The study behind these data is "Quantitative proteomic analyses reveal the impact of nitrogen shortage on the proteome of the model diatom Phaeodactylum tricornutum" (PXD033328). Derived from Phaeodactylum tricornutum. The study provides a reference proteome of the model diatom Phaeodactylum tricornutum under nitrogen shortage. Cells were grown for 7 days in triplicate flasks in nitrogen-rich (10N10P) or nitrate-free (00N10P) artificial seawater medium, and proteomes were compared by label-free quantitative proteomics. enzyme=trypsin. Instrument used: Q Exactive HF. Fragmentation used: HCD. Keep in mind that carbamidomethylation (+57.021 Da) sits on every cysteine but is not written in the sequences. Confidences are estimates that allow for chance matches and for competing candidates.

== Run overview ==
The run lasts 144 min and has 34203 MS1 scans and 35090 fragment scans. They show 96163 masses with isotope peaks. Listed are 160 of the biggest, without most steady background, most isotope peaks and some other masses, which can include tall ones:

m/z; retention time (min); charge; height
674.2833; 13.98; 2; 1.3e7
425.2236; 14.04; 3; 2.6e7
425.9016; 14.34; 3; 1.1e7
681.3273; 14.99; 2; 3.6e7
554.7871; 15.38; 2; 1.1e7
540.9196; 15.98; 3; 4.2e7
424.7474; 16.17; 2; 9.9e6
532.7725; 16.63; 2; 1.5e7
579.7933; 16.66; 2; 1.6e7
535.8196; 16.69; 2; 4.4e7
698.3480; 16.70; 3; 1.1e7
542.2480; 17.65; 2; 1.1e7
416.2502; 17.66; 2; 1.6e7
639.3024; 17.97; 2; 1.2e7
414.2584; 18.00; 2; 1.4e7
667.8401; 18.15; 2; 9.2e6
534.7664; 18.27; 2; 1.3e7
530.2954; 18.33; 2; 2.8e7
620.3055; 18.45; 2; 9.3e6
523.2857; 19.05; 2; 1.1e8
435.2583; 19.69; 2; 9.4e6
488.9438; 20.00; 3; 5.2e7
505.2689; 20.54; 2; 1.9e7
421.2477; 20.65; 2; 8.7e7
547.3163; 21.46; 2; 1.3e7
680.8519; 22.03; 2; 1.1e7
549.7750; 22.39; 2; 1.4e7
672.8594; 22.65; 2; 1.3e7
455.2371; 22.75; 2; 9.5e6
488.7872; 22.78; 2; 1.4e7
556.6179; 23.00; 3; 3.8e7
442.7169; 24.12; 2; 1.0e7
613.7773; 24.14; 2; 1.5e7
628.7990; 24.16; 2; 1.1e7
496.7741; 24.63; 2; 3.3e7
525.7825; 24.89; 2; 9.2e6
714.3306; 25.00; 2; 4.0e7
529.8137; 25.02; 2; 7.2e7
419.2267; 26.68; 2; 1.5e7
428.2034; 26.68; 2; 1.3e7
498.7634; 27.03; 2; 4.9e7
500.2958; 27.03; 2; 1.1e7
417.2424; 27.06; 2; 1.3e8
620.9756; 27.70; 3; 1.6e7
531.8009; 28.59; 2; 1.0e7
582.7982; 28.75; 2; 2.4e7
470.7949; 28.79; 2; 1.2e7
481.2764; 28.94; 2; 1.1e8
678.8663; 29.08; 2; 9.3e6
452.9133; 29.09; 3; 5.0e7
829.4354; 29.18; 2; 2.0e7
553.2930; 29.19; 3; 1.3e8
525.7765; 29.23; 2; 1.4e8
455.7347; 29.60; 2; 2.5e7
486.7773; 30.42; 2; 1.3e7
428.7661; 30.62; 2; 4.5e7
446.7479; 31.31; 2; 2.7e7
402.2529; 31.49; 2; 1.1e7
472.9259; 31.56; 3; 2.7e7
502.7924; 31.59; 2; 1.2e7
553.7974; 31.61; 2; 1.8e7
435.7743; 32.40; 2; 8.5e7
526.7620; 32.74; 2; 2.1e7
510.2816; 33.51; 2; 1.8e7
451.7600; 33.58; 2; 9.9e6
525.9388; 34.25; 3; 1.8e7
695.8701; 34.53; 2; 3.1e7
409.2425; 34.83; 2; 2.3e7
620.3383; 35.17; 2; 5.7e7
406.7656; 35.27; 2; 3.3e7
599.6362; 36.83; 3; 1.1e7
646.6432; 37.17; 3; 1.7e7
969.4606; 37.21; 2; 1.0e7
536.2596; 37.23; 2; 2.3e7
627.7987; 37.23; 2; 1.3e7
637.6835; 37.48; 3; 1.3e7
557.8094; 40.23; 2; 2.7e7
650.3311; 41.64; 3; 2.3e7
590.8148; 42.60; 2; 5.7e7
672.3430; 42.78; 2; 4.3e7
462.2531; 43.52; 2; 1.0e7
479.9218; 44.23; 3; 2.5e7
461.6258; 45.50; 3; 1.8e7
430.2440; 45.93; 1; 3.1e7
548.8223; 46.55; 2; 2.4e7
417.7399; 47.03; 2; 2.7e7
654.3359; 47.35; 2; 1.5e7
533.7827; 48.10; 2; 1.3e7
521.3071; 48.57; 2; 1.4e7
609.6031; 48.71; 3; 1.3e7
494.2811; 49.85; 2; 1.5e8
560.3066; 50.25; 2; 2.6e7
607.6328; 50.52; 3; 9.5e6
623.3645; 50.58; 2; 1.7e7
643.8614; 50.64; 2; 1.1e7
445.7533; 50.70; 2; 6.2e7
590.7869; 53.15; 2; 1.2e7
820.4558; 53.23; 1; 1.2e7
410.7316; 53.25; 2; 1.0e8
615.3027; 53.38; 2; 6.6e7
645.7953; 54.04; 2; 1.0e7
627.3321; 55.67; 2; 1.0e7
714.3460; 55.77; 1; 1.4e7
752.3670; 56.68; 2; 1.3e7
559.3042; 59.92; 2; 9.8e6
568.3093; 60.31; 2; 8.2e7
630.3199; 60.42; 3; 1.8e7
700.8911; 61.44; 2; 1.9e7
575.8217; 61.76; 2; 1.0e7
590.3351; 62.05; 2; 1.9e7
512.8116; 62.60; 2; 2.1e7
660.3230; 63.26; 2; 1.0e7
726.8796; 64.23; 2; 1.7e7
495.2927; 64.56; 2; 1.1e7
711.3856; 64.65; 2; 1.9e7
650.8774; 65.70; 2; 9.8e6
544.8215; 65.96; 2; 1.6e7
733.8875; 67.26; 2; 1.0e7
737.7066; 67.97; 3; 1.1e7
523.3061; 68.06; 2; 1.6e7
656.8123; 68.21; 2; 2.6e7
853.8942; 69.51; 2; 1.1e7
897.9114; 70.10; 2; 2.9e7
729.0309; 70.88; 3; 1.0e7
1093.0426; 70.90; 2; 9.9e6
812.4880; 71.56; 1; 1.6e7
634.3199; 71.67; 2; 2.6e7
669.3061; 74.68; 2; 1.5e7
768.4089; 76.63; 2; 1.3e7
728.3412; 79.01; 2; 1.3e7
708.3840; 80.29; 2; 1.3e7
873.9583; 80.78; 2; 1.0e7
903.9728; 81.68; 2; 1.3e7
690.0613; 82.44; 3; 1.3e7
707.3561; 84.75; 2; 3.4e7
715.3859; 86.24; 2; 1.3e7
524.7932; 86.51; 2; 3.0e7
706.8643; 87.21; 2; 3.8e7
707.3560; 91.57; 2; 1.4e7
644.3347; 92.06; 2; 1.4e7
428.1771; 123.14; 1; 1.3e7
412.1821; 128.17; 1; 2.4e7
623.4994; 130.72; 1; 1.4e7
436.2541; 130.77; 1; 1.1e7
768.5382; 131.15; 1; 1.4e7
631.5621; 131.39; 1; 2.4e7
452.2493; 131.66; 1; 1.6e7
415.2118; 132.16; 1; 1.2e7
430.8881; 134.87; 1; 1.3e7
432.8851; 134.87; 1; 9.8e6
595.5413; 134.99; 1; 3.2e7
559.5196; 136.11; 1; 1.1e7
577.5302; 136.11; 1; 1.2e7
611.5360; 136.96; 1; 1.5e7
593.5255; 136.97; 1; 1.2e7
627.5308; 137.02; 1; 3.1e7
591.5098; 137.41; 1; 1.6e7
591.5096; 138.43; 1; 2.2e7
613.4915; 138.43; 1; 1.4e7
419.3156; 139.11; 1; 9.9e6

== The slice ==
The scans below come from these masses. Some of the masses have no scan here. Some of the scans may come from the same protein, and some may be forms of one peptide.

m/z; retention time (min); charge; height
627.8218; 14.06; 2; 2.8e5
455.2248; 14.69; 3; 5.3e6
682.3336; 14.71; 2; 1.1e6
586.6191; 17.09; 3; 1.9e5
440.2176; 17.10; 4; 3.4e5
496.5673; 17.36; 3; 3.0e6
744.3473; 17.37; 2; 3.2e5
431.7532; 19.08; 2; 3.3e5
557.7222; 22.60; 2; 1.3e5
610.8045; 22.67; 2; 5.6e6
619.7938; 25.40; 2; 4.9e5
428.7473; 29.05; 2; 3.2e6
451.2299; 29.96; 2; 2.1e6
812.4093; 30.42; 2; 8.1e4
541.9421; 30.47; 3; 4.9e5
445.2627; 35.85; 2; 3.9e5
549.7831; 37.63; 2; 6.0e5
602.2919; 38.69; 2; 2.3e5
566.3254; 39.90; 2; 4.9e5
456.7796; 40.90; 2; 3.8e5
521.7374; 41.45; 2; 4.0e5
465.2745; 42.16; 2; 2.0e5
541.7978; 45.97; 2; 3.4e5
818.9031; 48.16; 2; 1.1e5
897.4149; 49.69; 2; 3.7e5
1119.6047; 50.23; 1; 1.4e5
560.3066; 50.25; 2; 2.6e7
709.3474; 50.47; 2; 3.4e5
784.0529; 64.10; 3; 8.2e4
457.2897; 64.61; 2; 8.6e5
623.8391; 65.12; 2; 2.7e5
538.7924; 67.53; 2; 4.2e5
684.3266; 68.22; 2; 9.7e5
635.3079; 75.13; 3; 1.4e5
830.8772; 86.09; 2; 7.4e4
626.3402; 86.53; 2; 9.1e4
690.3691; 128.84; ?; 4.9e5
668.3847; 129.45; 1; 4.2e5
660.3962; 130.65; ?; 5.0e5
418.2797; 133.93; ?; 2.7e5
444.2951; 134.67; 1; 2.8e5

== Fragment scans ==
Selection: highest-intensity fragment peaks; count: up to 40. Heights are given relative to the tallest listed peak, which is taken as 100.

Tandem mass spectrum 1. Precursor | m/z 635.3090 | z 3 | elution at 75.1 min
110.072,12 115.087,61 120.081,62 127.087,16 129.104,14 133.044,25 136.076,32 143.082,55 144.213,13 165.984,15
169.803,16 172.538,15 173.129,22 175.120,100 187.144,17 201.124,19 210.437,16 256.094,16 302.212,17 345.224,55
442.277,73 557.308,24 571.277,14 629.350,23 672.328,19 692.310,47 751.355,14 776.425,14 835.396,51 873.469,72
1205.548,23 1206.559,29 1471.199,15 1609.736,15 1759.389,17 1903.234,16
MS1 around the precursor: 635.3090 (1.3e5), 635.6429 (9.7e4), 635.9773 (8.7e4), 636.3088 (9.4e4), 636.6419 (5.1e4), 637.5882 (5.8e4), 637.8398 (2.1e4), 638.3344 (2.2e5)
Fragment ions:
y_1 +R	175.120
y_5	629.350
y_6 +F	776.425
y_7 +P	873.469
y_10 +GDC	1205.548
b_2 +AA	143.082
y_13-NH3^2	751.355
a_2	115.087
immonium H	110.072
immonium F	120.081
immonium C(cam)	133.044
y_10+i	1206.559
Leading candidate: AAADGTLVGDCPFAHFVR
Certainty: very likely, 90%

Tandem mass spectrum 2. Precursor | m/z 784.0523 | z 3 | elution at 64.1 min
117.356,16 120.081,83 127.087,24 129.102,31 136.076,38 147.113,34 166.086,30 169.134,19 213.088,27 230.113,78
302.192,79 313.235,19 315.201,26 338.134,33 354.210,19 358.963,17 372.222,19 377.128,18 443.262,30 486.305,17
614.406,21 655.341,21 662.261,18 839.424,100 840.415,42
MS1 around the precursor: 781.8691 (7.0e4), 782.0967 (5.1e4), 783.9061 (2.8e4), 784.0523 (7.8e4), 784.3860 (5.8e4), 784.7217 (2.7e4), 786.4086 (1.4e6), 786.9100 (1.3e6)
Fragment ions:
y_1 +K	147.113
y_3 +PA	315.201
y_4 +G	372.222
y_5 +A	443.262
y_7 +PD	655.341
y_9 +PS	839.424
y_1-H2O	129.102
y_4-H2O	354.210
immonium Y	136.076
Leading candidate: AGGPVNYGPLGHDYLPSPDAGPAK
Certainty: very likely, 90%

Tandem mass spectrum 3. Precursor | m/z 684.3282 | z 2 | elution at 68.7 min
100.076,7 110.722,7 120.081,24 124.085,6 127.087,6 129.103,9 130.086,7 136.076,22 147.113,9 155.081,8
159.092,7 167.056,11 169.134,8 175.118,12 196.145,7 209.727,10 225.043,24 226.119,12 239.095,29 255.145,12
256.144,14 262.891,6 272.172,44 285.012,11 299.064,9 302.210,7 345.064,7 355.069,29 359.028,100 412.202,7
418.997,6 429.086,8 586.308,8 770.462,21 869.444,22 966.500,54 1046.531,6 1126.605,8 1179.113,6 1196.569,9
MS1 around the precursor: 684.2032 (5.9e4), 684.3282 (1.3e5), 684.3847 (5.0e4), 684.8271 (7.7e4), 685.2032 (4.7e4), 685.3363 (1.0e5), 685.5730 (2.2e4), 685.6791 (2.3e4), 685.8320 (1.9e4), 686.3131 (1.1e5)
Fragment ions:
y_1 +R	175.118
y_2 +P	272.172
y_4 +QW	586.308
y_6 +WP	869.444
y_7 +P	966.500
y_2-NH3	255.145
b_2-H2O	155.081
immonium W	159.092
Leading candidate: ATDNPWPQWPR
Certainty: near certain, 99%

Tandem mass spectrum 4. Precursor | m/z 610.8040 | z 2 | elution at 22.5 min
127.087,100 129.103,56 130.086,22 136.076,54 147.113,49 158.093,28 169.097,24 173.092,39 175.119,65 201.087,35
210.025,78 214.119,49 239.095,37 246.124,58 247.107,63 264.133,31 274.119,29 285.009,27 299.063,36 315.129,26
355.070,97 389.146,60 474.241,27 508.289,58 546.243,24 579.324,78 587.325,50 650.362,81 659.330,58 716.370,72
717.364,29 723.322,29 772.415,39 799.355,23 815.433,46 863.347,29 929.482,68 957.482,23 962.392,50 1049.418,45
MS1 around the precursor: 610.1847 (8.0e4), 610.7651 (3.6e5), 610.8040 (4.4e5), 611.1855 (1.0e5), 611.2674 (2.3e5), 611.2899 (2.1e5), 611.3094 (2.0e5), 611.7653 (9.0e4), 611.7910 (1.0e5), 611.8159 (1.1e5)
Fragment ions:
y_1 +R	175.119
y_4 +NQG	474.241
y_5 +L	587.325
y_6 +E	716.370
y_7 +V	815.433
y_8 +N	929.482
y_1-NH3	158.093
b_2-H2O	274.119
b_3-NH3	389.146
a_2	264.133
immonium Y	136.076
Leading candidate: QYNVELNQGR
Certainty: near certain, 99%

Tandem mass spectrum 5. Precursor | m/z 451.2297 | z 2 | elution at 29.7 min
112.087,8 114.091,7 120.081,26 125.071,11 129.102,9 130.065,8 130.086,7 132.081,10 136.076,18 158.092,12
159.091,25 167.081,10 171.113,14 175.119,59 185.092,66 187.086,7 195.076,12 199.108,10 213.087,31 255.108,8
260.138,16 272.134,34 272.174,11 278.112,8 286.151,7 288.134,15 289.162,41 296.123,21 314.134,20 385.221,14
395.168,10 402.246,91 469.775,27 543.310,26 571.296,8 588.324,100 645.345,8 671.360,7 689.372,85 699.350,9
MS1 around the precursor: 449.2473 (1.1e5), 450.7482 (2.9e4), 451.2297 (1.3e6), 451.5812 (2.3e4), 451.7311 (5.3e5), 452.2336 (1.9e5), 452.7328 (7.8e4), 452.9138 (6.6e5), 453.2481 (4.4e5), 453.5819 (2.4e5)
Fragment ions:
y_1 +R	175.119
y_2 +N	289.162
y_3 +I	402.246
y_4 +W	588.324
y_5 +T	689.372
b_2 +DP	213.087
b_3 +T	314.134
y_1-NH3	158.092
y_2-NH3	272.134
y_3-NH3	385.221
y_4-NH3	571.296
y_4-NH3^2	286.151
y_5-H2O	671.360
b_2-H2O	195.076
b_3-H2O	296.123
a_2	185.092
internal-PT-CO	171.113
internal-PT	199.108
internal-TW-CO	260.138
internal-TW	288.134
immonium R-NH3	112.087
immonium W	159.091
Leading candidate: DPTWINR
Certainty: near certain, 99%

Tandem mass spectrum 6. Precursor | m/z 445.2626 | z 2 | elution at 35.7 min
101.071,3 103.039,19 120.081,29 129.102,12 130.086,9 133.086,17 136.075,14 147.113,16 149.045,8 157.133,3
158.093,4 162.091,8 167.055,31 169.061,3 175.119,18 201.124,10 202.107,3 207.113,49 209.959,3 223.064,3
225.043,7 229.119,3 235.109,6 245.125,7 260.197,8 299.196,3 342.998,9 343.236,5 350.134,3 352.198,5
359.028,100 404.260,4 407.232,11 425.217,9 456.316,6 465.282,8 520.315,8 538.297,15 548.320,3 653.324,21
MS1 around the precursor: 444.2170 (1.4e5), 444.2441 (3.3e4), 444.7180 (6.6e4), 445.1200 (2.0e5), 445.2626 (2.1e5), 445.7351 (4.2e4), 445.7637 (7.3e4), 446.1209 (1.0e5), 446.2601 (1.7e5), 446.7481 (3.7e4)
Fragment ions:
y_1 +K	147.113
y_2 +I	260.197
y_3 +M[Oxidation]	407.232
y_4 +I	520.315
y_1-H2O	129.102
y_1-NH3	130.086
y_3-CH4SO	343.236
y_4-CH4SO	456.316
b_2-NH3	169.061
b_4-H2O	352.198
b_5-H2O	465.282
a_1	101.071
a_2	158.093
Leading candidate: QGALIM[Oxidation]IK
Certainty: near certain, 99%
Looks chimeric with: SFDIYSR (2+, m/z 444.22): y_1 175.119, b_2 235.109, b_3 350.134, y_3 425.217, y_4 538.297, y_5 653.324

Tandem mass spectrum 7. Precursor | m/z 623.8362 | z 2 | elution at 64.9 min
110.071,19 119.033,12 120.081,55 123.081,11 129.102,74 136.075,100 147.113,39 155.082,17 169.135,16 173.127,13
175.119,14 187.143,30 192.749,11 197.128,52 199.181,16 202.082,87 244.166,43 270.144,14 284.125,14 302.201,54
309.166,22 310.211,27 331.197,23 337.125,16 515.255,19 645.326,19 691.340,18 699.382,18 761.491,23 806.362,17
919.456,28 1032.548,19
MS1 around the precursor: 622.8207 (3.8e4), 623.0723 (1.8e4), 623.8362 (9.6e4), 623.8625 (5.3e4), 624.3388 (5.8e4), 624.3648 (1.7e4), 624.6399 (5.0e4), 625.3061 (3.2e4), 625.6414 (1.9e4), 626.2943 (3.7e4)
Fragment ions:
y_1 +K	147.113
y_2 +P	244.166
y_3 +S	331.197
y_6 +CSL	691.340
y_7 +D	806.362
y_8 +L	919.456
y_9 +L	1032.548
y_1-H2O	129.102
b_2-H2O	197.128
b_3-H2O	310.211
a_2	187.143
Leading candidate: LTLLDCSLSPK
Certainty: very likely, 90%

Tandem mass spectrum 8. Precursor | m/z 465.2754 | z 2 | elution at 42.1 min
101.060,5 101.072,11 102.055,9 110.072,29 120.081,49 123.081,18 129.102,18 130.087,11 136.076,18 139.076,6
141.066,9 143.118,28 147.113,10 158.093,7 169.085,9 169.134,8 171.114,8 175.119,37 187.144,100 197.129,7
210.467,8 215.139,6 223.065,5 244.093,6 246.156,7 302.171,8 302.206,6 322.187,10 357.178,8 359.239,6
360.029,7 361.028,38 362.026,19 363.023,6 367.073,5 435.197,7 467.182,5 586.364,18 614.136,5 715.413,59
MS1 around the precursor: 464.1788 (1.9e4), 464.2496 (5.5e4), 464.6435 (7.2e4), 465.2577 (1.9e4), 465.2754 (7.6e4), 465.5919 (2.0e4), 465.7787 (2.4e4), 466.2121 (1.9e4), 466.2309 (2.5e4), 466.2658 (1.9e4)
Fragment ions:
y_1 +R	175.119
y_2 +A	246.156
y_3 +L	359.239
y_5 +NL	586.364
y_6 +E	715.413
b_2 +TI	215.139
y_1-NH3	158.093
b_2-H2O	197.129
a_2	187.144
internal-IEN	357.178
immonium E	102.055
Leading candidate: TIENLLAR
Certainty: toss-up, 50%
Alternatives: TIENLIAR, toss-up, 50%

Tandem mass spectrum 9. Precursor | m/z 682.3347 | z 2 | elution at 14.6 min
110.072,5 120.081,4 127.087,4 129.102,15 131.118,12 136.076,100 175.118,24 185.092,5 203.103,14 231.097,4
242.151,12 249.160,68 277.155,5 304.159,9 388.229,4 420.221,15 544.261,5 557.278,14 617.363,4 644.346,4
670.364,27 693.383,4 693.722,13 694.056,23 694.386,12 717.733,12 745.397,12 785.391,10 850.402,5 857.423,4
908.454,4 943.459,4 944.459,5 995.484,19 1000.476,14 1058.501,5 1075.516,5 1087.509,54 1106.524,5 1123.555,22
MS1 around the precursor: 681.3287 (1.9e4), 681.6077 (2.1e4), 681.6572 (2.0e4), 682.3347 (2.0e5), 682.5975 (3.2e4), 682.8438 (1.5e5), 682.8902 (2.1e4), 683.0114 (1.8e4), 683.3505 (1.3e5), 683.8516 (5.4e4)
Fragment ions:
y_1 +R	175.118
y_4 +GST	420.221
y_5 +H	557.278
y_6 +L	670.364
y_7 +D	785.391
y_9 +SA	943.459
y_10 +G	1000.476
y_11 +S	1087.509
y_11^2	544.261
b_2 +YI	277.155
b_9	944.459
a_2	249.160
immonium H	110.072
immonium Y	136.076
Leading candidate: YISGSADLHGSTR
Certainty: near certain, 99%

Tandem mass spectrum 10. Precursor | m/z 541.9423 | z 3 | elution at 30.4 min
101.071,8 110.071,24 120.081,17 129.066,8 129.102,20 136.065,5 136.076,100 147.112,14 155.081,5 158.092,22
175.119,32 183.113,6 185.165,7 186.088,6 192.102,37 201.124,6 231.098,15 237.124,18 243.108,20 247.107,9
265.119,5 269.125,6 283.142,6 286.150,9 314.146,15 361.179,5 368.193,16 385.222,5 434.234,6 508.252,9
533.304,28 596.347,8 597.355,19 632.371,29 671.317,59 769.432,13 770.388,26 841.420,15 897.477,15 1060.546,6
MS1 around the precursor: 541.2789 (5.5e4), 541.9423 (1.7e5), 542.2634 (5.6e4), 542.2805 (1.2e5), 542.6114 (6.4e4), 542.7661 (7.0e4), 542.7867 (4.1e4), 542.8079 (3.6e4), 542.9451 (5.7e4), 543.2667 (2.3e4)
Fragment ions:
y_1 +R	175.119
y_4 +STA	434.234
y_5 +V	533.304
y_6 +V	632.371
y_7 +H	769.432
y_7^2	385.222
y_9 +GA	897.477
y_10 +Y	1060.546
b_2 +YT	265.119
y_1-NH3	158.092
b_2-H2O	247.107
a_2	237.124
internal-GA-CO	101.071
internal-GA	129.066
internal-TE	231.098
immonium H	110.071
immonium Y	136.076
Leading candidate: YTEVAYGAHVVSTAR
Certainty: near certain, 99%

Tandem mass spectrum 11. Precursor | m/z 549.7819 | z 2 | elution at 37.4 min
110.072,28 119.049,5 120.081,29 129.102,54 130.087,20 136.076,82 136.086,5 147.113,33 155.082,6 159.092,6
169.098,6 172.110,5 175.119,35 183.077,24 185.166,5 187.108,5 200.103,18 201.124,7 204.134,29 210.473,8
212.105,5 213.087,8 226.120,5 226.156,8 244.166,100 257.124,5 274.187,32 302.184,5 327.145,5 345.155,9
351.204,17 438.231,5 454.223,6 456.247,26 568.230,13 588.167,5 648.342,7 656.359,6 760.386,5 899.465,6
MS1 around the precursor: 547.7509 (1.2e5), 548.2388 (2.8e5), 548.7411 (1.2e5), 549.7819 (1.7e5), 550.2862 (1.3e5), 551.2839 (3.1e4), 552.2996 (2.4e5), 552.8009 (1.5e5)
Fragment ions:
y_1 +K	147.113
y_2 +P	244.166
y_4 +PD	456.247
y_6 +TV	656.359
y_8 +GW	899.465
b_2 +AQ	200.103
b_3 +G	257.124
y_1-H2O	129.102
y_1-NH3	130.087
y_2-H2O	226.156
y_4-H2O	438.231
b_2-NH3	183.077
a_2	172.110
internal-GWT-H2O	327.145
internal-GWT	345.155
immonium W	159.092
Leading candidate: AQGWTVPDPK
Certainty: near certain, 99%

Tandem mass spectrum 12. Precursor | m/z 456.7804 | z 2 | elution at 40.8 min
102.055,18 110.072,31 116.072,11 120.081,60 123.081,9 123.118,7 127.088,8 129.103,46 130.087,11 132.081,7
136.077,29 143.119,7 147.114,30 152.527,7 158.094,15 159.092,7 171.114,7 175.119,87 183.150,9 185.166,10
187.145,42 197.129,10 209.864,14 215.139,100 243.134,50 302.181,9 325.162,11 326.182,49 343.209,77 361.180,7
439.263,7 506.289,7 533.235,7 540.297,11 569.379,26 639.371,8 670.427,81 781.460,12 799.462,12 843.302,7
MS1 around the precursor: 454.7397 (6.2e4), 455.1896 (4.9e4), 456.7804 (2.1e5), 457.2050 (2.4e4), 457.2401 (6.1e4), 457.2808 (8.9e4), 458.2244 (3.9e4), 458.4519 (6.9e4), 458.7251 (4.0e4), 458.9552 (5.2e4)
Fragment ions:
y_1 +R	175.119
y_3 +PA	343.209
y_5 +LI	569.379
y_6 +T	670.427
y_7 +E	799.462
b_2 +LE	243.134
y_1-NH3	158.094
y_3-NH3	326.182
y_7-H2O	781.460
a_2	215.139
immonium E	102.055
Leading candidate: LETLIPAR
Certainty: near certain, 99%

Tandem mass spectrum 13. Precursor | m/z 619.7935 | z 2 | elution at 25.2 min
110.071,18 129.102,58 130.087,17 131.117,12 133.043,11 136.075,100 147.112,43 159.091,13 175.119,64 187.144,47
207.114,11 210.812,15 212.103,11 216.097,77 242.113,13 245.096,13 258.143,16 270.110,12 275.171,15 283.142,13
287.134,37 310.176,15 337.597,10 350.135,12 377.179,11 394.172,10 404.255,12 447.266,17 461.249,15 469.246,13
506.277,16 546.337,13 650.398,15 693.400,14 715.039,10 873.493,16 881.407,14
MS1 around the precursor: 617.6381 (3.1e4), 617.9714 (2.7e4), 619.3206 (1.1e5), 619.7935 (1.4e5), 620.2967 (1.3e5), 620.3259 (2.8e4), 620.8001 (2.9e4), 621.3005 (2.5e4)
Fragment ions:
y_1 +K	147.112
y_2 +Q	275.171
y_3 +W	461.249
y_7	881.407
b_2 +TN	216.097
b_3 +A	287.134
y_1-H2O	129.102
y_1-NH3	130.087
y_2-NH3	258.143
b_3-NH3	270.110
internal-YGE	350.135
internal-AAAY	377.179
immonium Y	136.075
immonium W	159.091
Leading candidate: TNAAAYGEWQK
Certainty: near certain, 99%

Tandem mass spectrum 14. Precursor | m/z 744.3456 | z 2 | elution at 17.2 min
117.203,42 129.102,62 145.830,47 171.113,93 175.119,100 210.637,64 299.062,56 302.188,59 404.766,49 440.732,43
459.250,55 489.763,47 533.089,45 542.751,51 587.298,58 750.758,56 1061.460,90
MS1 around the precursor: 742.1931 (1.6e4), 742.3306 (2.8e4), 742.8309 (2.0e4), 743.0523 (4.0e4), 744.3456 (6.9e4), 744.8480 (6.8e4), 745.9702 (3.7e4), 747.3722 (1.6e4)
Fragment ions:
y_1 +R	175.119
y_3 +FH	459.250
y_4 +Q	587.298
y_8	1061.460
b_2 +LG	171.113
Leading candidate: LGANASEEEQFHR
Certainty: very likely, 90%

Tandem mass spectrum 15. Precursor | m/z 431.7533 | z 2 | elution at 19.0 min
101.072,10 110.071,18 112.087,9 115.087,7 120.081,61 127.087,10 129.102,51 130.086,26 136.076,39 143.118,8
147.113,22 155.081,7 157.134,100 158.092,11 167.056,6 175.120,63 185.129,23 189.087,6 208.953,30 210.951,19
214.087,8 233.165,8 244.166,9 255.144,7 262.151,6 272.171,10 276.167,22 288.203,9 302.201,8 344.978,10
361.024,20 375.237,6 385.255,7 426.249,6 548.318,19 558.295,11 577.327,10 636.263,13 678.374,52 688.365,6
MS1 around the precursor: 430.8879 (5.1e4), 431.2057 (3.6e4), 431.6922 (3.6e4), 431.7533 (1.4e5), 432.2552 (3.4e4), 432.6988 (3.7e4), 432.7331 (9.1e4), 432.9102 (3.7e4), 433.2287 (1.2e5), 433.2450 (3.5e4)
Fragment ions:
y_1 +R	175.120
y_2 +L	288.203
y_3 +S	375.237
y_5 +TT	577.327
y_6 +T	678.374
b_2 +AI	185.129
y_1-NH3	158.092
a_2	157.134
immonium R-NH3	112.087
Leading candidate: AITTTSLR
Certainty: near certain, 98%

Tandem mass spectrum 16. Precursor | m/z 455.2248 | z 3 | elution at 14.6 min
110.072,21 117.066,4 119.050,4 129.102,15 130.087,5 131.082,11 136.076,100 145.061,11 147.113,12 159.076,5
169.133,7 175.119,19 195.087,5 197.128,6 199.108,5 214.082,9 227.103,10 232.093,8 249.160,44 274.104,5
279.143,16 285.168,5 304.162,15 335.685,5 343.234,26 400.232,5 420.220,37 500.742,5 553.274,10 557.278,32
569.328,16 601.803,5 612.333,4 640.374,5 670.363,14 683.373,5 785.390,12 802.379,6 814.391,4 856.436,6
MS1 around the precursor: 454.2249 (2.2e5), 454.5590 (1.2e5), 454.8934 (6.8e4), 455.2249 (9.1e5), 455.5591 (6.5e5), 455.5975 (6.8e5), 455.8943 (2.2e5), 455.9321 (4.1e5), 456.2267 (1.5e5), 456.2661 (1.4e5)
Same neutral mass as scan 9, in a different charge state and at about the same time. Recurring here: that scan's y_1, y_4, y_5, y_6 and y_7.
Fragment ions:
y_1 +R	175.119
y_4 +GST	420.220
y_5 +H	557.278
y_5^2	279.143
y_6 +L	670.363
y_6^2	335.685
y_7 +D	785.390
y_10^2 +GSA	500.742
a_2	249.160
internal-SG-CO	117.066
internal-SA-CO	131.082
internal-SG	145.061
internal-SA	159.076
internal-HG	195.087
internal-SGS-H2O	214.082
internal-SGS	232.093
internal-SAD	274.104
immonium H	110.072
immonium Y	136.076
Leading candidate: YISGSADLHGSTR
Certainty: near certain, 99%

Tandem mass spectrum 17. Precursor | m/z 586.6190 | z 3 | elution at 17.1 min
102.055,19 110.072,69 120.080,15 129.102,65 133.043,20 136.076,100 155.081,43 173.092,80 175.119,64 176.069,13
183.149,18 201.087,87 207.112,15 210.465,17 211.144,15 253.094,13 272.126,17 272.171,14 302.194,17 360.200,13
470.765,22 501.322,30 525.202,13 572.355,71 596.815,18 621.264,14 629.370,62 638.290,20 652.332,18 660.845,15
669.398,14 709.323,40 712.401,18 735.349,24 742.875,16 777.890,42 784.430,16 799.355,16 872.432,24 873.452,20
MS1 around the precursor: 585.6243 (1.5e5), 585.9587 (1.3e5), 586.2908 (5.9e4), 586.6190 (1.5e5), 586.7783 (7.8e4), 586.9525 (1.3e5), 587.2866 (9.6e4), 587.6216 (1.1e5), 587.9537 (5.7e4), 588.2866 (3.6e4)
Fragment ions:
y_1 +R	175.119
y_2 +P	272.171
y_4 +TK	501.322
y_5 +A	572.355
y_6 +G	629.370
b_5	525.202
b_6 +L	638.290
b_7 +A	709.323
b_6-NH3	621.264
immonium H	110.072
immonium C(cam)	133.043
Leading candidate: SNHDALALCM[Oxidation]GATKPR
Certainty: near certain, 99%

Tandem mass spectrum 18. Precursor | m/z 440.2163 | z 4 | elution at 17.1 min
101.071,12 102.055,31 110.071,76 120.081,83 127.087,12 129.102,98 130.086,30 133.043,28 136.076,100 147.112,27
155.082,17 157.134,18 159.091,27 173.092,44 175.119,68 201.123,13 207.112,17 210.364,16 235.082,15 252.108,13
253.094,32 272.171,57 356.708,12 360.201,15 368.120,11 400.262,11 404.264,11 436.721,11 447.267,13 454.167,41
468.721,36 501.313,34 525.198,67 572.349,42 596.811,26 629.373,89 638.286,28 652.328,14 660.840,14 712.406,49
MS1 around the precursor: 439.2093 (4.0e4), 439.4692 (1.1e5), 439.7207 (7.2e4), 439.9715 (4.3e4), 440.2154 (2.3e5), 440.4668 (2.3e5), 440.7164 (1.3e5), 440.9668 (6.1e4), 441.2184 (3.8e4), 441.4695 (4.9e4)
Same neutral mass as scan 17, in a different charge state and at about the same time. Shared peaks include that scan's b_5, b_6, y_1, y_2, y_4, y_5 and y_6.
Fragment ions:
y_1 +R	175.119
y_2 +P	272.171
y_3 +K	400.262
y_4 +T	501.313
y_5 +A	572.349
y_6 +G	629.373
y_8^2 +CM[Oxidation]	468.721
b_4	454.167
b_5 +A	525.198
b_6 +L	638.286
y_7-CH4SO	712.406
y_8-CH4SO^2	436.721
internal-AT-H2O	155.082
internal-AT	173.092
internal-NH	252.108
internal-HD	253.094
immonium H	110.071
immonium C(cam)	133.043
Leading candidate: SNHDALALCM[Oxidation]GATKPR
Certainty: near certain, 99%

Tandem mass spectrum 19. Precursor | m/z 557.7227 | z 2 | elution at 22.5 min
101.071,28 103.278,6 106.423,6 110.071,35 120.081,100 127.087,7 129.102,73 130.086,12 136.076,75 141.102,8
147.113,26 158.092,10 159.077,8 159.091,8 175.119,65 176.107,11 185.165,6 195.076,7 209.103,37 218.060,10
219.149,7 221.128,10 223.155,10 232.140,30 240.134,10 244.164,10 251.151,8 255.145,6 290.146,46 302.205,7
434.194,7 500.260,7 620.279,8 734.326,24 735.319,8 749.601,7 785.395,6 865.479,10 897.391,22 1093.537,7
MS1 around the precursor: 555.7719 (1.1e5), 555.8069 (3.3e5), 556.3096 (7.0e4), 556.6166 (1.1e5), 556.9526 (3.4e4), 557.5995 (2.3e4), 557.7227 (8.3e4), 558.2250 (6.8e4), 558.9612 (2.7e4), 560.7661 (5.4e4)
Fragment ions:
y_1 +R	175.119
y_2 +G	232.140
y_4 +SD	434.194
y_5 +W	620.279
y_6 +N	734.326
y_7 +Y	897.391
b_2 +GC	218.060
y_1-NH3	158.092
immonium Y	136.076
immonium W	159.091
Leading candidate: GCYNWSDGR
Certainty: near certain, 99%

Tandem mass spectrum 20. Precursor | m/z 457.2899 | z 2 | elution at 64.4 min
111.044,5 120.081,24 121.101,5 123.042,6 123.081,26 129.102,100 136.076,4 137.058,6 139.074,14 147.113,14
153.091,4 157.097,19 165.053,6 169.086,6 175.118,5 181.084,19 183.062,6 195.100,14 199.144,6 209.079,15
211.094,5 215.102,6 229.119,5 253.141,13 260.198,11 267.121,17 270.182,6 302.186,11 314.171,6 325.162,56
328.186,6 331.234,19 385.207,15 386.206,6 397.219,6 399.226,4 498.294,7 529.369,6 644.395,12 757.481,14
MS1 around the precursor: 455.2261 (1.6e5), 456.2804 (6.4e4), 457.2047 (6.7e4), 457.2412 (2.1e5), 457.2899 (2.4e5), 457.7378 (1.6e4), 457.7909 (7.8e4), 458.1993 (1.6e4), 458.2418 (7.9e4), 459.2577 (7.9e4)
Fragment ions:
y_1 +K	147.113
y_2 +I	260.198
y_3 +A	331.234
y_5 +VV	529.369
y_6 +D	644.395
y_7 +L	757.481
b_2 +GV	157.097
b_3 +L	270.182
b_4 +D	385.207
a_2	129.102
internal-VV	199.144
internal-DV	215.102
internal-LD	229.119
internal-DVV	314.171
internal-VLD	328.186
Leading candidate: GVLDVVAIK
Certainty: near certain, 99%

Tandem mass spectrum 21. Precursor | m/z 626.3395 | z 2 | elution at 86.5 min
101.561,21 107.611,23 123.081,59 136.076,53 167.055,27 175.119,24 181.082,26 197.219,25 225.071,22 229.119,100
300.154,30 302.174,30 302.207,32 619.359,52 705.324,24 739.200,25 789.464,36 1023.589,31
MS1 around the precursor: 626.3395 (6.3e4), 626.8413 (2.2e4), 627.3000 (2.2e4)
Fragment ions:
y_1 +R	175.119
y_5	619.359
y_7 +GL	789.464
b_2 +LD	229.119
b_3 +A	300.154
immonium Y	136.076
Leading candidate: LDAYGLFLPSR
Certainty: near certain, 99%

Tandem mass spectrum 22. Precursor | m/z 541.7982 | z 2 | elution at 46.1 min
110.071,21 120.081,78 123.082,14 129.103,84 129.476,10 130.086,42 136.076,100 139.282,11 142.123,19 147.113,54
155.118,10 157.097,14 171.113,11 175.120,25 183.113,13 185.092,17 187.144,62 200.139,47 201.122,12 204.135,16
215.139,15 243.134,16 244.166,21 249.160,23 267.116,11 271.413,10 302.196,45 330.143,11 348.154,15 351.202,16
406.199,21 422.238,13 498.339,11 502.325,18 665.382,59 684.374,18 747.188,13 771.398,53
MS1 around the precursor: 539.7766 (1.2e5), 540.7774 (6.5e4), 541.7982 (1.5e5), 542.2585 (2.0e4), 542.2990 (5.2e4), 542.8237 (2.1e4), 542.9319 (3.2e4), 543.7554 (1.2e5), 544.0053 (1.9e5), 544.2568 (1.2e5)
Fragment ions:
y_1 +K	147.113
y_2 +G	204.135
y_3 +F	351.202
y_4 +A	422.238
y_6 +YV	684.374
y_7 +S	771.398
b_2 +IT	215.139
y_1-H2O	129.103
y_1-NH3	130.086
a_2	187.144
internal-PS-CO	157.097
internal-VA	171.113
internal-PS	185.092
internal-PSY-H2O	330.143
internal-PSY	348.154
immonium F	120.081
immonium Y	136.076
Leading candidate: ITPSYVAFGK
Certainty: near certain, 99%

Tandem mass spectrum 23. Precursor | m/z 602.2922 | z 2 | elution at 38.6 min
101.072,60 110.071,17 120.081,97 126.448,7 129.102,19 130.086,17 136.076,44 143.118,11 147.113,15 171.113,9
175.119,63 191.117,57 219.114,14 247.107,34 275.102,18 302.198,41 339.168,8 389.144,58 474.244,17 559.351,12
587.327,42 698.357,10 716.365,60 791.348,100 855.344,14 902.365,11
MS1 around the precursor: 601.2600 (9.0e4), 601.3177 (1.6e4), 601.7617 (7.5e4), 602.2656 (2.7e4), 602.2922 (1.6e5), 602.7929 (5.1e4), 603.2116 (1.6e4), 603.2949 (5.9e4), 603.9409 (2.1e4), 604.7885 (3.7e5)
Compared with scan 4, the neutral mass is about 17.02 Da lighter. Shared peaks include scan 4's y_1, y_4, y_5 and y_6.
Fragment ions:
y_1 +R	175.119
y_4 +NQG	474.244
y_5 +L	587.327
y_6 +E	716.365
b_2 +[Gln->pyro-Glu]-QY	275.102
b_3 +N	389.144
y_6-H2O	698.357
a_2	247.107
immonium Q	101.072
immonium Y	136.076
Leading candidate: [Gln->pyro-Glu]-QYNVELNQGR
Certainty: near certain, 99%

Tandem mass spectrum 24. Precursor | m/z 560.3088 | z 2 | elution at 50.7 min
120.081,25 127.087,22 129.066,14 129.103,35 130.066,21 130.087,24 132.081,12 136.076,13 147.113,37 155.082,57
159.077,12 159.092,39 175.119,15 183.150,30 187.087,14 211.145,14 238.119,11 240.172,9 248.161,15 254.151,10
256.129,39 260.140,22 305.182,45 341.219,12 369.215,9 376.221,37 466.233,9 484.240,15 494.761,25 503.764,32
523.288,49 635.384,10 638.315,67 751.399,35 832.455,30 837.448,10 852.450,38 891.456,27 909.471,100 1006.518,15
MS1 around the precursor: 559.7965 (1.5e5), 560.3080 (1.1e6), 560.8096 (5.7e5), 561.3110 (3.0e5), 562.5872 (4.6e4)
Fragment ions:
y_1 +K	147.113
y_2 +T	248.161
y_3 +G	305.182
y_4 +A	376.221
y_5 +F	523.288
y_6 +D	638.315
y_7 +I	751.399
y_8 +T	852.450
y_9 +G	909.471
y_10 +P	1006.518
y_10^2	503.764
b_2 +LP	211.145
b_4 +GT	369.215
y_1-H2O	129.103
y_1-NH3	130.087
y_9-H2O	891.456
y_10-H2O^2	494.761
a_2	183.150
a_3	240.172
a_4	341.219
internal-PG-CO	127.087
internal-AG	129.066
internal-PG	155.082
internal-GT	159.077
internal-PGT-H2O	238.119
internal-PGT	256.129
internal-PGTID	484.240
immonium F	120.081
Leading candidate: LPGTIDFAGTK
Certainty: near certain, 99%

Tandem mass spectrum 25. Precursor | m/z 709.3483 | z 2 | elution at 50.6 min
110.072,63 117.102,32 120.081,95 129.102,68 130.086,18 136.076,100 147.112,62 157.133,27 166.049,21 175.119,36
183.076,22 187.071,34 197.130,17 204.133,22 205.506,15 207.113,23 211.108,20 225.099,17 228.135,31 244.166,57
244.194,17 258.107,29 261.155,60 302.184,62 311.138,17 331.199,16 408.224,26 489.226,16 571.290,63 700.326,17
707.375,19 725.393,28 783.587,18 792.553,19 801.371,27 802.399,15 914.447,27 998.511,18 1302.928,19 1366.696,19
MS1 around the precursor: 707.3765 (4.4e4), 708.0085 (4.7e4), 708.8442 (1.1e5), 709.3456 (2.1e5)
Fragment ions:
y_1 +K	147.112
y_2 +G	204.133
y_3 +G	261.155
y_4 +F	408.224
y_5 +Y	571.290
y_6 +E	700.326
y_7 +T	801.371
y_8 +L	914.447
b_2 +VQ	228.135
y_1-H2O	129.102
y_1-NH3	130.086
b_2-NH3	211.108
internal-YF	311.138
immonium F	120.081
immonium Y	136.076
Leading candidate: VQQM[Oxidation]LTEYFGGK at M+1
Certainty: near certain, 99%

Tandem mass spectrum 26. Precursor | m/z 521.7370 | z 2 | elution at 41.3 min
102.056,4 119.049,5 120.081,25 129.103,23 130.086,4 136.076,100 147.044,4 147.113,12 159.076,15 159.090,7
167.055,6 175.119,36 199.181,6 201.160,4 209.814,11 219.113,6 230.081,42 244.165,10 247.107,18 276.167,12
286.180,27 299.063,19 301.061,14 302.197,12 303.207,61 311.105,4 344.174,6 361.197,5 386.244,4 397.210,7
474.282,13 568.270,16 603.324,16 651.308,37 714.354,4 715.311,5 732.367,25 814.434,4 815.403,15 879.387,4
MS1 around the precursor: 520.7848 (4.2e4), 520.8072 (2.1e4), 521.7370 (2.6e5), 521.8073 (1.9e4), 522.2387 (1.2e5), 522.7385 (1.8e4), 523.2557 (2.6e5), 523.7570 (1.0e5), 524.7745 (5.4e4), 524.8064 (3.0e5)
Fragment ions:
y_1 +R	175.119
y_2 +W	361.197
y_3 +L	474.282
y_4 +E	603.324
y_5 +E	732.367
b_2 +YM[Oxidation]	311.105
y_2-NH3	344.174
y_5-H2O	714.354
y_6-CH4SO	815.403
b_2-CH4SO	247.107
immonium E	102.056
immonium Y	136.076
immonium W	159.090
Leading candidate: YM[Oxidation]EELWR
Certainty: near certain, 99%

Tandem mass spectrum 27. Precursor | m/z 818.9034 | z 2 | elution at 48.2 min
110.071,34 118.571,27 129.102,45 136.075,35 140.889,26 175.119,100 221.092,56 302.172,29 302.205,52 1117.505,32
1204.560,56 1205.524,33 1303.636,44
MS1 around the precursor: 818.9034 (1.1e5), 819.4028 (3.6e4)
Fragment ions:
y_1 +R	175.119
y_11	1204.560
y_12 +V	1303.636
b_2 +YG	221.092
immonium Y	136.075
Leading candidate: YGIVSSTAGSNYYVR
Certainty: very likely, 90%

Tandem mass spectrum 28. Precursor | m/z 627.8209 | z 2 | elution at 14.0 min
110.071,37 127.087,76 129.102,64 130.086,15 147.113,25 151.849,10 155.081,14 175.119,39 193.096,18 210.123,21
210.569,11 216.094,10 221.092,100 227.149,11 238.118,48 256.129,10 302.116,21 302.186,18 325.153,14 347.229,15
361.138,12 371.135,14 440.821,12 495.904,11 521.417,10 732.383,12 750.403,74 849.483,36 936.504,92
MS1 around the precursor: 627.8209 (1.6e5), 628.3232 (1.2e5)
Fragment ions: none
Leading candidate: no peptide assigned

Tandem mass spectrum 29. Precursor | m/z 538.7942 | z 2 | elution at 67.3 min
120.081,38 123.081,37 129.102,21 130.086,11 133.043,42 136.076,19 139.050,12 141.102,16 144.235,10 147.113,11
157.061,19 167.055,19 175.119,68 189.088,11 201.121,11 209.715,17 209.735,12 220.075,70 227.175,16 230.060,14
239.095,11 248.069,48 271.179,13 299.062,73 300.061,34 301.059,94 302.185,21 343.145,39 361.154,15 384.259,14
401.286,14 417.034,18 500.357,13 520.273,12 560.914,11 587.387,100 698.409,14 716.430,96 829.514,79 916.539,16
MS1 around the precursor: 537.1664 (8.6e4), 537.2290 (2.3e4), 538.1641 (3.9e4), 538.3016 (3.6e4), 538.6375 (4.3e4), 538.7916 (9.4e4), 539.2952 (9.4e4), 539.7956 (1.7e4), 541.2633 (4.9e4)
Fragment ions:
y_1 +R	175.119
y_3 +LL	401.286
y_4 +V	500.357
y_5 +S	587.387
y_6 +E	716.430
y_7 +L	829.514
y_8 +S	916.539
b_2 +CS	248.069
b_3 +L	361.154
y_2-NH3	271.179
y_3-NH3	384.259
b_2-H2O	230.060
b_3-H2O	343.145
a_1	133.043
a_2	220.075
internal-SL	201.121
internal-LL	227.175
Leading candidate: CSLESVLLR
Certainty: near certain, 99%

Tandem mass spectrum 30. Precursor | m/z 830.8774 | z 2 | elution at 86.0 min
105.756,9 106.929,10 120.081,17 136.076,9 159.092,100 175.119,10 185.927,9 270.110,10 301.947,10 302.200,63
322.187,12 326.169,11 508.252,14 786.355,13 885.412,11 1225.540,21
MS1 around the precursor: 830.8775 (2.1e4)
Fragment ions:
y_1 +R	175.119
y_2 +F	322.187
y_4 +GE	508.252
y_7 +VYD	885.412
y_11	1225.540
internal-PDG	270.110
immonium F	120.081
immonium Y	136.076
immonium W	159.092
Leading candidate: FTWPDGAVYDGEFR at M+1
Certainty: very likely, 90%

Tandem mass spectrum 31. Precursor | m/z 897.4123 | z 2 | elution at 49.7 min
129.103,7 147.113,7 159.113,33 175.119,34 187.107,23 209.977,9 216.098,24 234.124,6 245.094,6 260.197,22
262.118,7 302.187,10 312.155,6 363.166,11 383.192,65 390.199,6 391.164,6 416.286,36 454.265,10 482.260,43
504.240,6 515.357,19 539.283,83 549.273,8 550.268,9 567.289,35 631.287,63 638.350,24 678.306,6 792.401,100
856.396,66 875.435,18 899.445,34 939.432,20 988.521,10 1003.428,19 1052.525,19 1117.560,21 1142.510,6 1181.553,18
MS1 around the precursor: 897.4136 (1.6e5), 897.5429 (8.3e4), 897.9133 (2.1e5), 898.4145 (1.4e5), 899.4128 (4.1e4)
Fragment ions:
y_1 +R	175.119
y_5	631.287
y_7 +PQ	856.396
y_8 +M[Oxidation]	1003.428
b_2 +SV	187.107
b_5 +TNF	549.273
b_6 +E	678.306
y_5-CH4SO	567.289
y_7-CH4SO	792.401
y_8-CH4SO	939.432
y_10-CH4SO	1181.553
a_2	159.113
internal-TNF	363.166
internal-FEL	390.199
internal-NFEL	504.240
Leading candidate: SVTNFELM[Oxidation]PQPPM[Oxidation]DR
Certainty: near certain, 99%

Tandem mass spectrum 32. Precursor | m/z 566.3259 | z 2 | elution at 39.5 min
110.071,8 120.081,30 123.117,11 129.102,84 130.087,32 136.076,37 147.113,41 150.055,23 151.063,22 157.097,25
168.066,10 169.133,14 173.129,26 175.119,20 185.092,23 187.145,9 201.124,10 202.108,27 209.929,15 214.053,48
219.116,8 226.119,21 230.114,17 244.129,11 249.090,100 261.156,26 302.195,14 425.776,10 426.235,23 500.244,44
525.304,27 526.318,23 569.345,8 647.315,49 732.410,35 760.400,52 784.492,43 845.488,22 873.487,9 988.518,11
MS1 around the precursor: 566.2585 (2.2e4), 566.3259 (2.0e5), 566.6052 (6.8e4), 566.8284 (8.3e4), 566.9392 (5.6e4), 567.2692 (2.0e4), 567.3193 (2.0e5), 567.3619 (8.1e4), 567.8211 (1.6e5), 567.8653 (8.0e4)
Fragment ions:
y_1 +K	147.113
y_7	784.492
b_2 +TM[Oxidation]	249.090
y_1-H2O	129.102
y_1-NH3	130.087
b_2-CH4SO	185.092
internal-PVTQ	426.235
internal-PVTQV	525.304
Leading candidate: TM[Oxidation]VPVTQVLK
Certainty: very likely, 90%

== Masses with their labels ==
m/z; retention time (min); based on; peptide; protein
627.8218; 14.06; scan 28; unlabelled; -
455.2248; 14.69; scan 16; YISGSADLHGSTR; Transketolase (A0A8J9SVE5)
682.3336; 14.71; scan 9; YISGSADLHGSTR; Transketolase (A0A8J9SVE5)
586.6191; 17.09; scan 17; SNHDALALCM[Oxidation]GATKPR; GltD
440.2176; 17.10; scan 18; SNHDALALCM[Oxidation]GATKPR; GltD
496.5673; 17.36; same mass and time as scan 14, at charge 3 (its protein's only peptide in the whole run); LGANASEEEQFHR; Complex 1 LYR protein domain-containing protein (B7S480) (rests on one peptide)
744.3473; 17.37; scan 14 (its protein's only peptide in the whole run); LGANASEEEQFHR; Complex 1 LYR protein domain-containing protein (B7S480) (rests on one peptide)
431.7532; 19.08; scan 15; AITTTSLR; ENTH domain-containing protein (A0A8J9S9L4)
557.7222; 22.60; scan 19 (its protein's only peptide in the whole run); GCYNWSDGR; Uncharacterized protein (B7FU67) (rests on one peptide)
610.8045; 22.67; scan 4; QYNVELNQGR; Protein fucoxanthin chlorophyll a/c protein (A0A8J9S4P9)
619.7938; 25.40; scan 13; TNAAAYGEWQK; Transketolase (A0A8J9SVE5)
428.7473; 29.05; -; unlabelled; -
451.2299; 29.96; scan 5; DPTWINR; Transketolase (A0A8J9SVE5)
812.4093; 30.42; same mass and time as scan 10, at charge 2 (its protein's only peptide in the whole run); YTEVAYGAHVVSTAR; Uncharacterized protein (A0A8J9SHR0) (rests on one peptide)
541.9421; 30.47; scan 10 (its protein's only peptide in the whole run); YTEVAYGAHVVSTAR; Uncharacterized protein (A0A8J9SHR0) (rests on one peptide)
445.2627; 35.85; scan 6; QGALIM[Oxidation]IK; Nuclear-encoded-like protein of chloroplast gro (B7FRS0)
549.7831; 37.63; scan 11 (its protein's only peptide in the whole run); AQGWTVPDPK; DUF1499 domain-containing protein (A0A8J9TL52) (rests on one peptide)
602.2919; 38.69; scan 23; [Gln->pyro-Glu]-QYNVELNQGR; Protein fucoxanthin chlorophyll a/c protein (A0A8J9S4P9)
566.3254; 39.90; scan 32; TM[Oxidation]VPVTQVLK; Heat shock protein 70 (B7G3Y2)
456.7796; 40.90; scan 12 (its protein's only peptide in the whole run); LETLIPAR; HAD family hydrolase (A0A8J9TE92) (rests on one peptide)
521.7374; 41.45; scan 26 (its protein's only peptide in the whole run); YM[Oxidation]EELWR; Ribosomal protein L15 (B5Y502) (rests on one peptide)
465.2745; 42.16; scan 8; TIENLLAR (I or L uncertain); Uncharacterized protein (A0A8J9RZE1)
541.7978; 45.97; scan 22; ITPSYVAFGK; Heat shock protein 70 (B7G3Y2)
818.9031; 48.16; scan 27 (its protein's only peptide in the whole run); YGIVSSTAGSNYYVR; AAA+ ATPase domain-containing protein (A0A8J9X8U7) (rests on one peptide)
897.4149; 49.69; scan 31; SVTNFELM[Oxidation]PQPPM[Oxidation]DR; GltD
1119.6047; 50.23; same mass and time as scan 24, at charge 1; LPGTIDFAGTK; Protein fucoxanthin chlorophyll a/c protein (A0A8J9S4P9)
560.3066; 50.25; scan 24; LPGTIDFAGTK; Protein fucoxanthin chlorophyll a/c protein (A0A8J9S4P9)
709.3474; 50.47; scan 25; VQQM[Oxidation]LTEYFGGK at M+1; Heat shock protein 70 (B7G3Y2)
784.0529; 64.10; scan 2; AGGPVNYGPLGHDYLPSPDAGPAK; Uncharacterized protein (A0A8J9RZE1)
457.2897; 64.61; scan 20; GVLDVVAIK; Nuclear-encoded-like protein of chloroplast gro (B7FRS0)
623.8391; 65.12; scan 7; LTLLDCSLSPK; glutathione dehydrogenase (ascorbate) (B7G1X6)
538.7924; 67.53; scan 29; CSLESVLLR; glutathione dehydrogenase (ascorbate) (B7G1X6)
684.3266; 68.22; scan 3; ATDNPWPQWPR; GltD
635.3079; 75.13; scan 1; AAADGTLVGDCPFAHFVR; glutathione dehydrogenase (ascorbate) (B7G1X6)
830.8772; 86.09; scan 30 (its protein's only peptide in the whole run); FTWPDGAVYDGEFR at M+1; Uncharacterized protein (B7FU67) (rests on one peptide)
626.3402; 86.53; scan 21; LDAYGLFLPSR; ENTH domain-containing protein (A0A8J9S9L4)
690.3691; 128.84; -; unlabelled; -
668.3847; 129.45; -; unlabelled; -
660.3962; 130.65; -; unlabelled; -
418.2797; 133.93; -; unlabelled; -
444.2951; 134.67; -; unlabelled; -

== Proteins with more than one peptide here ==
- Scans 1, 7 and 29: 3 peptides of glutathione dehydrogenase (ascorbate) (PHATRDRAFT_36641, B7G1X6). These scans cover residues 49-66, 167-175 and 197-207 of its 264 residues.
- Scans 2 and 8: 2 peptides of Uncharacterized protein (PTTT1_LOCUS5925, A0A8J9RZE1). These scans cover residues 159-182 and 271-278 of its 350 residues.
- Scans 3, 17, 18 and 31: 3 peptides of Synthase of glutamate synthase (GltD, B7FZB0). These scans cover residues 300-315 and 389-414 of its 580 residues.
- Scans 4, 23 and 24: 2 peptides of Protein fucoxanthin chlorophyll a/c protein (PTTT1_LOCUS16897, A0A8J9S4P9). These scans cover residues 92-102 and 168-177 of its 204 residues.
- Scans 5, 9, 13 and 16: 3 peptides of Transketolase (PTTT1_LOCUS46362, A0A8J9SVE5). These scans cover residues 66-72, 319-329 and 391-403 of its 679 residues.
- Scans 6 and 20: 2 peptides of Nuclear-encoded-like protein of chloroplast gro (CPN60_2, B7FRS0). These scans cover residues 291-299 and 463-470 of its 580 residues.
- Scans 15 and 21: 2 peptides of ENTH domain-containing protein (PTTT1_LOCUS24079, A0A8J9S9L4). These scans cover residues 411-418 and 511-521 of its 605 residues.
- Scans 19 and 30: 2 peptides of Uncharacterized protein (PHATRDRAFT_10781, B7FU67). These scans cover residues 46-54 and 71-84 of its 160 residues.
- Scans 22, 25 and 32: 3 peptides of Heat shock protein 70 (Hsp70_2, B7G3Y2). These scans cover residues 122-131, 403-412 and 436-447 of its 732 residues.